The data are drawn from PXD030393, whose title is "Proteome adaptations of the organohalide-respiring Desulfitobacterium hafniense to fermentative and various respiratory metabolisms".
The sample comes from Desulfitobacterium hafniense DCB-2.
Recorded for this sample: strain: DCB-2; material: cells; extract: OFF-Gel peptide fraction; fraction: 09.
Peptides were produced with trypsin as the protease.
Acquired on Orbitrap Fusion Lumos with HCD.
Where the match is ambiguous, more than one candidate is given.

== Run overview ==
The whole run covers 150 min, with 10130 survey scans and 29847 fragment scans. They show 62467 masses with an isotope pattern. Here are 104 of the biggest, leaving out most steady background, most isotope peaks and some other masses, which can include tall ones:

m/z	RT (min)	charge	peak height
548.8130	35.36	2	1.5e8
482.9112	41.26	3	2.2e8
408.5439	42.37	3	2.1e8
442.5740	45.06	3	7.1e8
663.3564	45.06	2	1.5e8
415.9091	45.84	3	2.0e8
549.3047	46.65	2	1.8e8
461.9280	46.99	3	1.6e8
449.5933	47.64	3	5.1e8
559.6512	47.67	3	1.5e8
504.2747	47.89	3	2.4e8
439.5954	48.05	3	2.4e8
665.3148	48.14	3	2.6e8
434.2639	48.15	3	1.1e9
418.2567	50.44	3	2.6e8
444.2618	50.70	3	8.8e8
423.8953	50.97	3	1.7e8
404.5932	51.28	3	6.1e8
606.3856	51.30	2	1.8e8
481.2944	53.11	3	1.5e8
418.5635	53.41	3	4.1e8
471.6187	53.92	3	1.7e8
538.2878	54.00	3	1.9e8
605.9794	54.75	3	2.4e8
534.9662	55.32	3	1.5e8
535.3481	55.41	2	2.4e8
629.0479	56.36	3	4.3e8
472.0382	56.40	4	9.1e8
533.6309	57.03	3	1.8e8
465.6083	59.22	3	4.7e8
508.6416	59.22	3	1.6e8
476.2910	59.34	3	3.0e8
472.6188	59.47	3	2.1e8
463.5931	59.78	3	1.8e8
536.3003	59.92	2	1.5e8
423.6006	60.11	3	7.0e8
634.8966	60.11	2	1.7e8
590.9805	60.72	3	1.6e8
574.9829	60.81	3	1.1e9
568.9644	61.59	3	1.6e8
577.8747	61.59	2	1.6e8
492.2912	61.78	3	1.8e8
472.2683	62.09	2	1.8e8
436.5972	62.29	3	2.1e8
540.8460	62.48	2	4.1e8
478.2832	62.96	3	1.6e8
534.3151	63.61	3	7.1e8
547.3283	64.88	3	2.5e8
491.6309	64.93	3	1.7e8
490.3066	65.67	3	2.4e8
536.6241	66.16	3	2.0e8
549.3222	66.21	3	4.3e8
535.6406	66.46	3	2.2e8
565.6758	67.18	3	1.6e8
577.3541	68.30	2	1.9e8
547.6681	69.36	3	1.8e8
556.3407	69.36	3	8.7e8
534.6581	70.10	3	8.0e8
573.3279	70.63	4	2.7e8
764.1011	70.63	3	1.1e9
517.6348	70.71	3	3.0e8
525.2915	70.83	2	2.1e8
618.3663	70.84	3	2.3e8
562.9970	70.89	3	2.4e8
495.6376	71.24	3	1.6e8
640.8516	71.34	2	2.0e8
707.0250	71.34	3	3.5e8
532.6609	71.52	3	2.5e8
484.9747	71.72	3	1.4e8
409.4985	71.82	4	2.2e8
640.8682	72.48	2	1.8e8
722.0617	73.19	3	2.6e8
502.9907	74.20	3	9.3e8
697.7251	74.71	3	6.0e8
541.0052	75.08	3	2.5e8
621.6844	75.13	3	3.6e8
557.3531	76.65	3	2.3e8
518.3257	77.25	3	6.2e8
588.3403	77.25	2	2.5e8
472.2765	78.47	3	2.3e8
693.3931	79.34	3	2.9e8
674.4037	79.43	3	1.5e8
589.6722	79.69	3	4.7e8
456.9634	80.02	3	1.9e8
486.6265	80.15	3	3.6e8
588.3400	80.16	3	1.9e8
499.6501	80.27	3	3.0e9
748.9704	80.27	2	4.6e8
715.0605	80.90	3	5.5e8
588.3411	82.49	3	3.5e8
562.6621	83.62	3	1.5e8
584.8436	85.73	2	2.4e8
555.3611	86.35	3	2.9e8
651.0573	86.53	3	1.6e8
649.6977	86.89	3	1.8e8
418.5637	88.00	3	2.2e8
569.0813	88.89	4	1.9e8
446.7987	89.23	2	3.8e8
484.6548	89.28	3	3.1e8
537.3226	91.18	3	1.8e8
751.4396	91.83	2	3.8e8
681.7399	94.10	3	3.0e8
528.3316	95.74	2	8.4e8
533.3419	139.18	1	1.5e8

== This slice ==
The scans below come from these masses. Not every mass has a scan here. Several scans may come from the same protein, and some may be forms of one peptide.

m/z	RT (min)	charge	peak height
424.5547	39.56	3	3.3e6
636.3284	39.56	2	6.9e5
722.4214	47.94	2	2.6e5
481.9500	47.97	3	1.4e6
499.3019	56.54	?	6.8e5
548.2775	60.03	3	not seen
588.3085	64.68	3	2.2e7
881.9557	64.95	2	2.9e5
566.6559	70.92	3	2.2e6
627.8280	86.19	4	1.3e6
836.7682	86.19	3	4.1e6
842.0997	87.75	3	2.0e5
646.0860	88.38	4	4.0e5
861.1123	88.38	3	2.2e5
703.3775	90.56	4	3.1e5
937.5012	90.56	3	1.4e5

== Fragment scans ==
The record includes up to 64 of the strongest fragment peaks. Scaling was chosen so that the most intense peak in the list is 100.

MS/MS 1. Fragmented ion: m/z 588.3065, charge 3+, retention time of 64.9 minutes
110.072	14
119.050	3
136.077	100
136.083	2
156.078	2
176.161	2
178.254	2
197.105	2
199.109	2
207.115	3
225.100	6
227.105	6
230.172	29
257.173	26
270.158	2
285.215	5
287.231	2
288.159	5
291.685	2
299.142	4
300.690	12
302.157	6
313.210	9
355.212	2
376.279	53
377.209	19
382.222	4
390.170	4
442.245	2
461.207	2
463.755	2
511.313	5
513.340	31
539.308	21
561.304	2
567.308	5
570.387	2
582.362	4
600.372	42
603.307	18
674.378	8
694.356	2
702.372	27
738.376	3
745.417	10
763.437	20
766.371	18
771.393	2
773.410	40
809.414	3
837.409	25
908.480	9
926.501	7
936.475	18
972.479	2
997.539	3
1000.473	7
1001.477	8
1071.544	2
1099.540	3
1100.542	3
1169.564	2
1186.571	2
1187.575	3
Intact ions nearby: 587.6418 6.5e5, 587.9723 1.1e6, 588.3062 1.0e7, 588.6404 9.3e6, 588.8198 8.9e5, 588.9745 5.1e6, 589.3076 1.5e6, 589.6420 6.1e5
Best match: (tmt)-M(ox)PEYAYYSHK(tmt)
Conf.: very strong, 99%
Fragment matches: 136.077 = Y immonium, 376.279 = y1, 600.372 = y3, 773.410 = b5-CH4SO, 513.340 = y2, 230.172 = tag ion, 702.372 = b4-CH4SO, 257.173 = y2++, 837.409 = b5, 539.308 = b3-CH4SO, 763.437 = y4, 377.209 = b1, 936.475 = b6-CH4SO, 766.371 = b4, 603.307 = b3, 110.072 = H immonium, 300.690 = y3++, 1001.477 = b6 isotope, 1000.473 = b6, 926.501 = y5, 225.100 = SH internal, 227.105 = PE internal, 382.222 = y4++, 582.362 = y3-H2O, 390.170 = PEY internal, 1100.542 = b7-CH4SO isotope, 997.539 = y6, 1099.540 = b7-CH4SO, 738.376 = a4, 809.414 = a5, 1187.575 = b8-CH4SO isotope, 291.685 = y3-H2O++, 1186.571 = b8-CH4SO, 972.479 = a6, 461.207 = PEYA internal, 197.105 = SH-CO internal, 199.109 = PE-CO internal, 463.755 = y5++

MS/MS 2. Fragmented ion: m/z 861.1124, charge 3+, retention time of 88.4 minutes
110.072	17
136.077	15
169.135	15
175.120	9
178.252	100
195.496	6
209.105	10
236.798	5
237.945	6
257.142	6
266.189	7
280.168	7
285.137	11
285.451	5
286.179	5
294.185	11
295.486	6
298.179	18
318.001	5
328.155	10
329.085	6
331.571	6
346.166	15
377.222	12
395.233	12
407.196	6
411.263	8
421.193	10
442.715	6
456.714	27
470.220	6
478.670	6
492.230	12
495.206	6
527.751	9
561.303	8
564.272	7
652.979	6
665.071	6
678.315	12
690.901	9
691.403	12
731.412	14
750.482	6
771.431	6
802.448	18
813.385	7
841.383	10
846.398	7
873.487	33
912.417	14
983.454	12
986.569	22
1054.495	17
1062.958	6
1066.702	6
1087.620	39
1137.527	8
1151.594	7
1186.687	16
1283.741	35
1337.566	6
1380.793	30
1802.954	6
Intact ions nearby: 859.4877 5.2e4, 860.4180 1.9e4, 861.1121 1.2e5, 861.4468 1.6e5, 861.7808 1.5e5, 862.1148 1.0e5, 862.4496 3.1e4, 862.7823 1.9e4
Best match: AHHFANYAAAM(ox)PPVTIAAGLGELSR
Conf.: very strong, 98%
Fragment matches: 1087.620 = y11, 1283.741 = y13, 873.487 = y9, 1380.793 = y14, 456.714 = b8++, 986.569 = y10, 298.179 = PVT internal, 802.448 = y8, 1054.495 = b10, 110.072 = H immonium, 1186.687 = y12, 346.166 = b3, 136.077 = Y immonium, 912.417 = b8, 731.412 = y7, 395.233 = PPVT internal, 492.230 = b9++, 983.454 = b9, 678.315 = b6, 691.403 = y14++ isotope, 294.185 = PPV internal, 285.137 = HF internal, 841.383 = b7, 421.193 = b7++, 209.105 = b2, 328.155 = b3-H2O, 690.901 = y14++, 175.120 = y1, 527.751 = b10++, 1137.527 = b11-CH4SO, 561.303 = y5, 411.263 = PVTI internal, 280.168 = PVT-H2O internal, 813.385 = a7, 1151.594 = b23-H2O++, 564.272 = b5, 470.220 = HFAN internal, 257.142 = HF-CO internal, 286.179 = TIA internal

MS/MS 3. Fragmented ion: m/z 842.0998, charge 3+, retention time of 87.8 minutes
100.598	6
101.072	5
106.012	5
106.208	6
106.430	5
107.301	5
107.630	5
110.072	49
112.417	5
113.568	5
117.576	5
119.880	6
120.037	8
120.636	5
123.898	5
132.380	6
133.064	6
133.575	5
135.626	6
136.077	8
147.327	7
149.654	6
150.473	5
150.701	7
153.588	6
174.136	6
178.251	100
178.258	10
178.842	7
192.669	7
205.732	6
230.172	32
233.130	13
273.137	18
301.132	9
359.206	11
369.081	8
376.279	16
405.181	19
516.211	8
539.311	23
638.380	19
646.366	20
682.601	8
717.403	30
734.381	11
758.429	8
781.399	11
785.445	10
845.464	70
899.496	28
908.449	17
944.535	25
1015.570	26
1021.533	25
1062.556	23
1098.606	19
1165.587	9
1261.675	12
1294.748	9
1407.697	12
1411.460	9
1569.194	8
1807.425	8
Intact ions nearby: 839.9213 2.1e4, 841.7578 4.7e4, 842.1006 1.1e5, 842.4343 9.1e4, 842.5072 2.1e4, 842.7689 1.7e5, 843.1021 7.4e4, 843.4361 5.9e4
Best match: (tmt)-LSSEAQVAM(ox)YHYNFVM(diox)K(tmt)
Conf.: moderate, 75%
Close rivals: (tmt)-LSSEAQVAMYH(ox)YNFVM(diox)K(tmt) - very weak, 15%
The site of the modification is ambiguous.
Fragment matches, assuming the first: 845.464 = b6, 110.072 = H immonium, 230.172 = tag ion, 717.403 = b5, 899.496 = y5, 1015.570 = b8, 944.535 = b7, 539.311 = y2, 1062.556 = y6, 646.366 = b4, 1098.606 = b9-CH4SO, 638.380 = y3, 376.279 = y1, 1261.675 = b10-CH4SO, 785.445 = y4, 136.077 = Y immonium, 101.072 = Q immonium

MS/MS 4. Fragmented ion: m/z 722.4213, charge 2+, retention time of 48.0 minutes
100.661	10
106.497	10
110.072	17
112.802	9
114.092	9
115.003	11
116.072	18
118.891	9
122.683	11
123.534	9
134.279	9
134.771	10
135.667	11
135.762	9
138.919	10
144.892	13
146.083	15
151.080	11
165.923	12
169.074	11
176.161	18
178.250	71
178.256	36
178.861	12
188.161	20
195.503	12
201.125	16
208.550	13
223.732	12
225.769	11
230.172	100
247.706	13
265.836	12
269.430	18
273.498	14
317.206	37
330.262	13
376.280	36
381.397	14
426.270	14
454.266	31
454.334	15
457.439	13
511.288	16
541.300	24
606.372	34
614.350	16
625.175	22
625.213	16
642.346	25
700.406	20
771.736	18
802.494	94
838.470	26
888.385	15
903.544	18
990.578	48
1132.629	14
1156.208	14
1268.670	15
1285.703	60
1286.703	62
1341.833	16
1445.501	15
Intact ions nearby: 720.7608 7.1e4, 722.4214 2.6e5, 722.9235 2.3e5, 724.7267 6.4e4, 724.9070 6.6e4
Best match: (tmt)-SHSTPVTEK(tmt)
Conf.: very strong, 99%
Fragment matches: 230.172 = tag ion, 802.494 = y5, 990.578 = y7, 317.206 = b1, 376.280 = y1, 606.372 = y3, 454.266 = b2, 838.470 = b6, 642.346 = b4, 541.300 = b3, 903.544 = y6, 110.072 = H immonium, 614.350 = a4, 426.270 = a2

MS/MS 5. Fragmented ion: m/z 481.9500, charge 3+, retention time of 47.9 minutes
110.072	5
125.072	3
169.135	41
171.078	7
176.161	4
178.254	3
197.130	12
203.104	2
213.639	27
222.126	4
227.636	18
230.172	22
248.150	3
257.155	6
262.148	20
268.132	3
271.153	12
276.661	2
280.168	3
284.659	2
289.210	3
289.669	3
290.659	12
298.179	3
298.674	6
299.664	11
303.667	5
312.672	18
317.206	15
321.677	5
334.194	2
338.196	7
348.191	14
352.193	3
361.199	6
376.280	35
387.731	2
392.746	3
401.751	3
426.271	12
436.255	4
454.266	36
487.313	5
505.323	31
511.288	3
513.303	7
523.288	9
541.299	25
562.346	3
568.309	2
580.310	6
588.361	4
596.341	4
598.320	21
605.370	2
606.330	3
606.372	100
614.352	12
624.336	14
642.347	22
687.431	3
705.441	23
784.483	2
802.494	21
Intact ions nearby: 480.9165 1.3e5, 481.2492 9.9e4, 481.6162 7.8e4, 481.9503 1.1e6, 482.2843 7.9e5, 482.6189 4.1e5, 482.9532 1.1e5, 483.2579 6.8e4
Same neutral mass as scan 4, at another charge and at about the same time. Shared peaks include scan 4's b1, b2, b3, b4, y1, y3 and y5.
Best match: (tmt)-SHSTPVTEK(tmt)
Conf.: very strong, 99%
Fragment matches: 606.372 = y3, 169.135 = PV-CO internal, 454.266 = b2, 376.280 = y1, 505.323 = y2, 541.299 = b3, 705.441 = y4, 642.347 = b4, 230.172 = tag ion, 802.494 = y5, 262.148 = b3-H2O++, 312.672 = b4-H2O++, 227.636 = b2++, 317.206 = b1, 624.336 = b4-H2O, 271.153 = b3++, 614.352 = a4, 197.130 = PV internal, 426.271 = a2, 523.288 = b3-H2O, 513.303 = a3, 361.199 = b5-H2O++, 110.072 = H immonium, 487.313 = y2-H2O, 321.677 = b4++, 588.361 = y3-H2O, 436.255 = b2-H2O, 280.168 = TPV-H2O internal, 392.746 = y5-H2O++, 298.179 = TPV internal, 401.751 = y5++, 289.210 = a1, 687.431 = y4-H2O, 784.483 = y5-H2O

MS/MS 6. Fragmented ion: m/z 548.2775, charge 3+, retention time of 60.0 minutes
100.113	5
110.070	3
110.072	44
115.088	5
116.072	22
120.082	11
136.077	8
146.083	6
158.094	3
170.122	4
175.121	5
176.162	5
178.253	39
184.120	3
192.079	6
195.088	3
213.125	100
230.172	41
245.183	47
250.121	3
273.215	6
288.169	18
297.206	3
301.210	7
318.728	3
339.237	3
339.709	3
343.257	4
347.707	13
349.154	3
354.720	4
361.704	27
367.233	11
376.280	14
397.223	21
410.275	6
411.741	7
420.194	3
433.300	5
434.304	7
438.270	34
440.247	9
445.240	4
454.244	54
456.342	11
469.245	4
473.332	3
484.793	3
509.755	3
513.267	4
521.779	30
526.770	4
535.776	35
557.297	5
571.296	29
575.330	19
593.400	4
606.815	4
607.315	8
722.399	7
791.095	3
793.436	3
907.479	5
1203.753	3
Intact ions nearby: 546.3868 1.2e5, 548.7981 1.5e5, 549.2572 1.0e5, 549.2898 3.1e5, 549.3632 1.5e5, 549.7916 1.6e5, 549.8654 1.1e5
Best match: (tmt)-AHHFANYAAAM(ox)PP
Conf.: very strong, 99%
Fragment matches: 213.125 = y2, 454.244 = b6++, 110.072 = H immonium, 230.172 = tag ion, 535.776 = b7++, 438.270 = b2, 571.296 = b8++, 361.704 = b4++, 116.072 = y1, 397.223 = b5++, 575.330 = b3, 288.169 = b3++, 120.082 = F immonium, 136.077 = Y immonium, 722.399 = b4, 301.210 = b1, 410.275 = a2, 273.215 = a1, 907.479 = b6, 445.240 = b6-H2O++, 606.815 = b9++, 526.770 = b7-H2O++, 793.436 = b5, 349.154 = ANY internal, 420.194 = ANYA internal

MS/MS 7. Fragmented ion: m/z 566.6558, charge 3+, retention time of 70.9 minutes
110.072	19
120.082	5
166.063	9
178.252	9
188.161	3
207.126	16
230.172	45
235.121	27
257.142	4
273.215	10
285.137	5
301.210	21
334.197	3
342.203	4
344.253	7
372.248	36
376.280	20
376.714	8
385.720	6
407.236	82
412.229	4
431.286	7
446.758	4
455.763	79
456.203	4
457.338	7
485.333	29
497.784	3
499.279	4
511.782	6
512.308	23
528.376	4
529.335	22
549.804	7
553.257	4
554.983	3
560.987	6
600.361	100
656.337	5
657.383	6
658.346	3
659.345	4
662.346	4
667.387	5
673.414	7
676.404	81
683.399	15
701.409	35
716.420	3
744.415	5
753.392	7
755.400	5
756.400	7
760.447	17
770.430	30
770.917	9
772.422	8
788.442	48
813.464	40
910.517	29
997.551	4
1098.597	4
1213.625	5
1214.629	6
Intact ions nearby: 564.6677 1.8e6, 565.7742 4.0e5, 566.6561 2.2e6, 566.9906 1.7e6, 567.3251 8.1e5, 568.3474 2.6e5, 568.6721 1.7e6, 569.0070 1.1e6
Best match: (tmt)-AAIDTSPHFH(ox)K(tmt)
Conf.: strong, 90%
Fragment matches: 600.361 = b4, 407.236 = y4++, 676.404 = y3, 455.763 = y5++, 788.442 = b6, 230.172 = tag ion, 813.464 = y4, 372.248 = b2, 701.409 = b5, 770.430 = b6-H2O, 910.517 = y5, 485.333 = b3, 235.121 = PH internal, 512.308 = y2-NH3, 529.335 = y2, 301.210 = b1, 376.280 = y1, 110.072 = H immonium, 760.447 = a6, 207.126 = PH-CO internal, 683.399 = b5-H2O, 273.215 = a1, 344.253 = a2, 549.804 = y7++, 457.338 = a3, 673.414 = a5, 511.782 = b8++, 1214.629 = y8 isotope, 285.137 = HF internal, 120.082 = F immonium, 1213.625 = y8, 257.142 = HF-CO internal, 499.279 = y6++, 997.551 = y6, 1098.597 = y7

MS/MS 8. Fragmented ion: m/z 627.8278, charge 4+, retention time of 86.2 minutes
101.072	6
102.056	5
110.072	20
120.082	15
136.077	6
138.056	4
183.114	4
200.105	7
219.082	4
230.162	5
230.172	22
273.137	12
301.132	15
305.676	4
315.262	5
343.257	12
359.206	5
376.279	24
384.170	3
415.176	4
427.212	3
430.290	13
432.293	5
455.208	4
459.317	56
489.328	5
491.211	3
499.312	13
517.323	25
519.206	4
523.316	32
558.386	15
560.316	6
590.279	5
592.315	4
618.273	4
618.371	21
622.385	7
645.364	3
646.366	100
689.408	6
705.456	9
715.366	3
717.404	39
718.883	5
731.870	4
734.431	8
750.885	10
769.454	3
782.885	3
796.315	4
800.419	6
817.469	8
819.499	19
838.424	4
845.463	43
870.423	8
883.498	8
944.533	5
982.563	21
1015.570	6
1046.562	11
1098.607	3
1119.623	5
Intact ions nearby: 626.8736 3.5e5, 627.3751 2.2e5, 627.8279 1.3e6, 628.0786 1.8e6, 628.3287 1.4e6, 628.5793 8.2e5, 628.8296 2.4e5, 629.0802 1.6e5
Best match: (tmt)-LSSEAQVAM(ox)YHYNFVM(ox)K(tmt)
Conf.: very strong, 99%
Fragment matches: 646.366 = b4, 459.317 = y2-CH4SO, 845.463 = b6, 717.404 = b5, 523.316 = y2, 517.323 = b3, 376.279 = y1, 230.172 = tag ion, 982.563 = y6-CH4SO, 618.371 = a4, 110.072 = H immonium, 819.499 = y5-CH4SO, 558.386 = y3-CH4SO, 301.132 = YH internal, 120.082 = F immonium, 499.312 = b3-H2O, 430.290 = b2, 273.137 = YH-CO internal, 343.257 = b1, 1046.562 = y6, 750.885 = y10-CH4SO++, 705.456 = y4-CH4SO, 817.469 = a6, 883.498 = y5, 870.423 = b13++, 622.385 = y3, 200.105 = AQ internal, 689.408 = a5, 101.072 = Q immonium, 136.077 = Y immonium, 560.316 = y7-CH4SO++, 1015.570 = b8, 489.328 = a3, 102.056 = E immonium, 315.262 = a1, 944.533 = b7, 1119.623 = y7-CH4SO, 519.206 = AM(ox)YH internal, 415.176 = HYN internal, 592.315 = y7++, 731.870 = b11++, 219.082 = AM(ox) internal, 769.454 = y4, 782.885 = y10++, 1098.607 = b9-CH4SO

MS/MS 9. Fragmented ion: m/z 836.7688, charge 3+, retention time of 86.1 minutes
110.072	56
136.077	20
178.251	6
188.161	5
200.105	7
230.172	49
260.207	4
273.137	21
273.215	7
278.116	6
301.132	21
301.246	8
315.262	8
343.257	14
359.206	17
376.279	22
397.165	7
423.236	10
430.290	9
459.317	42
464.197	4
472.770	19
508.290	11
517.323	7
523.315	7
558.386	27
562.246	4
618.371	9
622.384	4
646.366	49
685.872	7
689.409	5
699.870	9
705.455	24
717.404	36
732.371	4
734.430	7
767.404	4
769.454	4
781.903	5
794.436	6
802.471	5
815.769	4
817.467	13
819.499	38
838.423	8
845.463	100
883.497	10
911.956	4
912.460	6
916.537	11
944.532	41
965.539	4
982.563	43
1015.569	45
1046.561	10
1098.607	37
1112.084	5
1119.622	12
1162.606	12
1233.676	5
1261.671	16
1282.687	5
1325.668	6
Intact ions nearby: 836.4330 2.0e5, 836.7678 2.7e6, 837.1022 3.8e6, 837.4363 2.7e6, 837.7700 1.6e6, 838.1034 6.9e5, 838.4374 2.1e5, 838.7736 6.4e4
The same neutral mass as scan 8, in a different charge state and at about the same time. Shared peaks include scan 8's b7, b8, y1, y2, y3, y4, y5 and y6.
Best match: (tmt)-LSSEAQVAM(ox)YHYNFVM(ox)K(tmt)
Conf.: very strong, 99%
Fragment matches: 845.463 = b6, 110.072 = H immonium, 230.172 = tag ion, 646.366 = b4, 1015.569 = b8, 982.563 = y6-CH4SO, 459.317 = y2-CH4SO, 944.532 = b7, 819.499 = y5-CH4SO, 1098.607 = b9-CH4SO, 717.404 = b5, 558.386 = y3-CH4SO, 705.455 = y4-CH4SO, 376.279 = y1, 301.132 = YH internal, 273.137 = YH-CO internal, 136.077 = Y immonium, 1261.671 = b10-CH4SO, 343.257 = b1, 817.467 = a6, 1119.622 = y7-CH4SO, 1162.606 = b9, 916.537 = a7, 1046.561 = y6, 883.497 = y5, 430.290 = b2, 618.371 = a4, 315.262 = a1, 517.323 = b3, 523.315 = y2, 200.105 = AQ internal, 1325.668 = b10, 278.116 = YN internal, 1282.687 = y8-CH4SO, 689.409 = a5, 562.246 = HYNF internal, 769.454 = y4, 622.384 = y3, 464.197 = YHY internal

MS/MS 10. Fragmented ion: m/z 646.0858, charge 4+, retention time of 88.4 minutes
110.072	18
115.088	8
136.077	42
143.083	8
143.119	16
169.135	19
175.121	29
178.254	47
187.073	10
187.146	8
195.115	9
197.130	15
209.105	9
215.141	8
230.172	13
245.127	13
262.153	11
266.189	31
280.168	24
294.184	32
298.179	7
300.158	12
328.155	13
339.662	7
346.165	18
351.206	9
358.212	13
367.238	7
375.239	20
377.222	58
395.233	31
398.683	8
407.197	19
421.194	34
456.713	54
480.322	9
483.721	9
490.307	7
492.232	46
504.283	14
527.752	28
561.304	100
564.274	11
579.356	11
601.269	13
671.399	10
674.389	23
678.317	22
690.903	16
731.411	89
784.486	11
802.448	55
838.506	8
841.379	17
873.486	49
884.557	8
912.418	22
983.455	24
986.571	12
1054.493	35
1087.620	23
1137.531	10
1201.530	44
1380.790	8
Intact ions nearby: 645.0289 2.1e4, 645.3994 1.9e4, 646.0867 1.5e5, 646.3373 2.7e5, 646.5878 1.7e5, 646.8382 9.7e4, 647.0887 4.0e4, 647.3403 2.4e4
Same neutral mass as scan 2, at another charge and at about the same time. Recurring here: that scan's y5, y7, y8, y9, y10, y11, y14 and y14++.
Best match: AHHFANYAAAM(ox)PPVTIAAGLGELSR
Conf.: very strong, 99%
Fragment matches: 561.304 = y5, 731.411 = y7, 802.448 = y8, 456.713 = b8++, 873.486 = y9, 492.232 = b9++, 1201.530 = b11, 136.077 = Y immonium, 1054.493 = b10, 421.194 = b7++, 294.184 = PPV internal, 395.233 = PPVT internal, 175.121 = y1, 527.752 = b10++, 983.455 = b9, 280.168 = PVT-H2O internal, 1087.620 = y11, 674.389 = y6, 678.317 = b6, 912.418 = b8, 375.239 = y3, 169.135 = PV-CO internal, 110.072 = H immonium, 346.165 = b3, 841.379 = b7, 690.903 = y14++, 197.130 = PV internal, 504.283 = y4, 601.269 = b11++, 328.155 = b3-H2O, 245.127 = y2-NH3, 358.212 = y3-NH3, 986.571 = y10, 300.158 = LGE internal, 564.274 = b5, 579.356 = PPVTIA internal, 262.153 = y2, 1137.531 = b11-CH4SO, 187.073 = GE internal, 483.721 = b9-NH3++, 195.115 = PP internal, 209.105 = b2, 215.141 = TI internal, 187.146 = TI-CO internal, 143.083 = AA internal, 1380.790 = y14, 115.088 = AA-CO internal, 339.662 = b6++, 298.179 = PVT internal

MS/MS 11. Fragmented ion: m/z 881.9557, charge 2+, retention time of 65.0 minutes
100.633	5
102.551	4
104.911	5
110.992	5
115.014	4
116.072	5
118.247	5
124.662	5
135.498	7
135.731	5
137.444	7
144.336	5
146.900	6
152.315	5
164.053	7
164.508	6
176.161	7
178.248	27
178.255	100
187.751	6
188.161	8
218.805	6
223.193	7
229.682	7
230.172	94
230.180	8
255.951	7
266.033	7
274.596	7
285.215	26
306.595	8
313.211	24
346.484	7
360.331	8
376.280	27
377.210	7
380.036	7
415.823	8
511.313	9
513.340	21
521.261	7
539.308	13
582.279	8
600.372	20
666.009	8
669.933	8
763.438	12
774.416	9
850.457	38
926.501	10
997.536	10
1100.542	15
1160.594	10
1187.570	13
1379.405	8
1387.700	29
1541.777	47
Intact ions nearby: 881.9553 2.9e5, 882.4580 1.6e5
Same neutral mass as scan 1, in a different charge state and at about the same time. Shared peaks include that scan's b1, y1, y2, y3, y4, y5 and y6.
Best match: (tmt)-M(ox)PEYAYYSHK(tmt)
Conf.: strong, 90%
Fragment matches: 230.172 = tag ion, 376.280 = y1, 513.340 = y2, 600.372 = y3, 539.308 = b3-CH4SO, 763.438 = y4, 926.501 = y5, 997.536 = y6, 377.210 = b1

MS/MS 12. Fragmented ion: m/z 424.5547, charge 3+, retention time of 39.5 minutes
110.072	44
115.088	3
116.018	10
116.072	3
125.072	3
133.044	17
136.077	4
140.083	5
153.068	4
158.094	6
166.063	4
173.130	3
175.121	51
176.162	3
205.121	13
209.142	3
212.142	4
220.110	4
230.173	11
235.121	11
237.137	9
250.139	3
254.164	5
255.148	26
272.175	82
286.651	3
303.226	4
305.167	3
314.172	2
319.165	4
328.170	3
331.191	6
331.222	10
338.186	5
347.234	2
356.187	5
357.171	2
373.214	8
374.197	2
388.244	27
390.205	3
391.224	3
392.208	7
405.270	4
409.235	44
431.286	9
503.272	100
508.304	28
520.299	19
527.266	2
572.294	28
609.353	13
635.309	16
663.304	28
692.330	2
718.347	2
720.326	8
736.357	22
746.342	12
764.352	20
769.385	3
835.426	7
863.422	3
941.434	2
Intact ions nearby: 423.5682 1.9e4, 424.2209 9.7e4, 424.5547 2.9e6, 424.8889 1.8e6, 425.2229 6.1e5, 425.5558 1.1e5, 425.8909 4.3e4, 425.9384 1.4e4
Best match: (tmt)-TGDC(cam)TVHPR
Conf.: very strong, 99%
Fragment matches: 503.272 = b3, 272.175 = y2, 175.121 = y1, 409.235 = y3, 110.072 = H immonium, 663.304 = b4, 508.304 = y4, 388.244 = b2, 255.148 = y2-NH3, 736.357 = a5, 764.352 = b5, 133.044 = C(cam) immonium, 635.309 = a4, 609.353 = y5, 205.121 = y3++, 746.342 = b5-H2O, 230.173 = tag ion, 235.121 = HP internal, 331.222 = b1, 237.137 = VH internal, 392.208 = y3-NH3, 835.426 = a6, 158.094 = y1-NH3, 338.186 = TVH internal, 254.164 = y2-H2O, 303.226 = a1, 863.422 = b6, 391.224 = y3-H2O, 769.385 = y6, 209.142 = VH-CO internal, 941.434 = y8

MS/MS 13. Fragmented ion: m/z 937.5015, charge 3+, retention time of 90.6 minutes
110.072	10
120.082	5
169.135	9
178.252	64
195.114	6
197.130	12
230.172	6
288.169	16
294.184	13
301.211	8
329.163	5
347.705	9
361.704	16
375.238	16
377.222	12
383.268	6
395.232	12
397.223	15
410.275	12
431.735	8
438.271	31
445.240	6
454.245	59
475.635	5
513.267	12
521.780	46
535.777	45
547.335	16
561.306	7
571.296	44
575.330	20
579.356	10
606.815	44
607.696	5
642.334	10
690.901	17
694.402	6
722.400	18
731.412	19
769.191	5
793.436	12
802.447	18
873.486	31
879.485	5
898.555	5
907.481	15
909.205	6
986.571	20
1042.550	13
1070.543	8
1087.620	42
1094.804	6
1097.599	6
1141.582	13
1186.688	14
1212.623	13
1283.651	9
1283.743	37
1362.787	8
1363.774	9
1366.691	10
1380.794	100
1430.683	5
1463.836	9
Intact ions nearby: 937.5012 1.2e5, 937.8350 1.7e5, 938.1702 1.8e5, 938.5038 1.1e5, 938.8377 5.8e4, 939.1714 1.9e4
Relative to scan 2, this peptide measures about 229.17 Da heavier. Shared peaks include scan 2's y8, y9, y10, y11, y12, y13, y14 and y14++. Moved by the same mass: that scan's b2 to 438.271, b3 to 575.330, b5 to 793.436, b6 to 907.481, b7 to 1070.543.
Best match: (tmt)-AHHFANYAAAM(ox)PPVTIAAGLGELSR
Conf.: very strong, 99%
Fragment matches: 1380.794 = y14, 454.245 = b6++, 535.777 = b7++, 606.815 = b9++, 571.296 = b8++, 1087.620 = y11, 1283.743 = y13, 438.271 = b2, 873.486 = y9, 986.571 = y10, 575.330 = b3, 731.412 = y7, 802.447 = y8, 722.400 = b4, 690.901 = y14++, 361.704 = b4++, 375.238 = y3, 547.335 = a3, 288.169 = b3++, 907.481 = b6, 397.223 = b5++, 1186.688 = y12, 1141.582 = b8, 294.184 = PPV internal, 1212.623 = b9, 1042.550 = a7, 395.232 = PPVT internal, 197.130 = PV internal, 410.275 = a2, 793.436 = b5, 579.356 = PPVTIA internal, 642.334 = b10++, 110.072 = H immonium, 1366.691 = b11-CH4SO, 169.135 = PV-CO internal, 1283.651 = b10, 1363.774 = y14-NH3, 1463.836 = y15-CH4SO, 1362.787 = y14-H2O, 301.211 = b1, 1070.543 = b7, 561.306 = y5, 445.240 = b6-H2O++, 195.114 = PP internal, 230.172 = tag ion, 694.402 = a4, 879.485 = a6, 120.082 = F immonium

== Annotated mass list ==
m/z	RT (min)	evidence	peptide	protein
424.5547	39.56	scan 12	(tmt)-TGDC(cam)TVHPR	Reductive dehalogenase (B8FVZ1)
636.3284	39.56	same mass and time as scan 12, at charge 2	(tmt)-TGDC(cam)TVHPR	Reductive dehalogenase (B8FVZ1)
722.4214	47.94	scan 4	(tmt)-SHSTPVTEK(tmt)	Reductive dehalogenase (B8FVZ1)
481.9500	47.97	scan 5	(tmt)-SHSTPVTEK(tmt)	Reductive dehalogenase (B8FVZ1)
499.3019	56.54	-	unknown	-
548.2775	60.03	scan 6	(tmt)-AHHFANYAAAM(ox)PP	Reductive dehalogenase (B8FVZ1)
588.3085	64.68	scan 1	(tmt)-M(ox)PEYAYYSHK(tmt)	Reductive dehalogenase (B8FVZ1)
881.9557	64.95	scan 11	(tmt)-M(ox)PEYAYYSHK(tmt)	Reductive dehalogenase (B8FVZ1)
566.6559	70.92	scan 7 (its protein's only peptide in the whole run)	(tmt)-AAIDTSPHFH(ox)K(tmt)	Superfamily I DNA/RNA helicase (B8FV53) (rests on one peptide)
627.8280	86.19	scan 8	(tmt)-LSSEAQVAM(ox)YHYNFVM(ox)K(tmt)	Reductive dehalogenase (B8FVZ1)
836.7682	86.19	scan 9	(tmt)-LSSEAQVAM(ox)YHYNFVM(ox)K(tmt)	Reductive dehalogenase (B8FVZ1)
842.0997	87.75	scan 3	(tmt)-LSSEAQVAM(ox)YHYNFVM(diox)K(tmt) (site uncertain)	Reductive dehalogenase (B8FVZ1)
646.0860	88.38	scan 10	AHHFANYAAAM(ox)PPVTIAAGLGELSR	Reductive dehalogenase (B8FVZ1)
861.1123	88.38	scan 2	AHHFANYAAAM(ox)PPVTIAAGLGELSR	Reductive dehalogenase (B8FVZ1)
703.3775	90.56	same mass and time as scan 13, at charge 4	(tmt)-AHHFANYAAAM(ox)PPVTIAAGLGELSR	Reductive dehalogenase (B8FVZ1)
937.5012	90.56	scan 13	(tmt)-AHHFANYAAAM(ox)PPVTIAAGLGELSR	Reductive dehalogenase (B8FVZ1)

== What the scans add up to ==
- Scans 1, 2, 3, 4, 5, 6, 8, 9, 10, 11, 12 and 13: 6 peptides of Reductive dehalogenase (Dhaf_0713, B8FVZ1). These scans cover residues 115-131, 189-198, 212-220 and 277-310 of its 458 residues.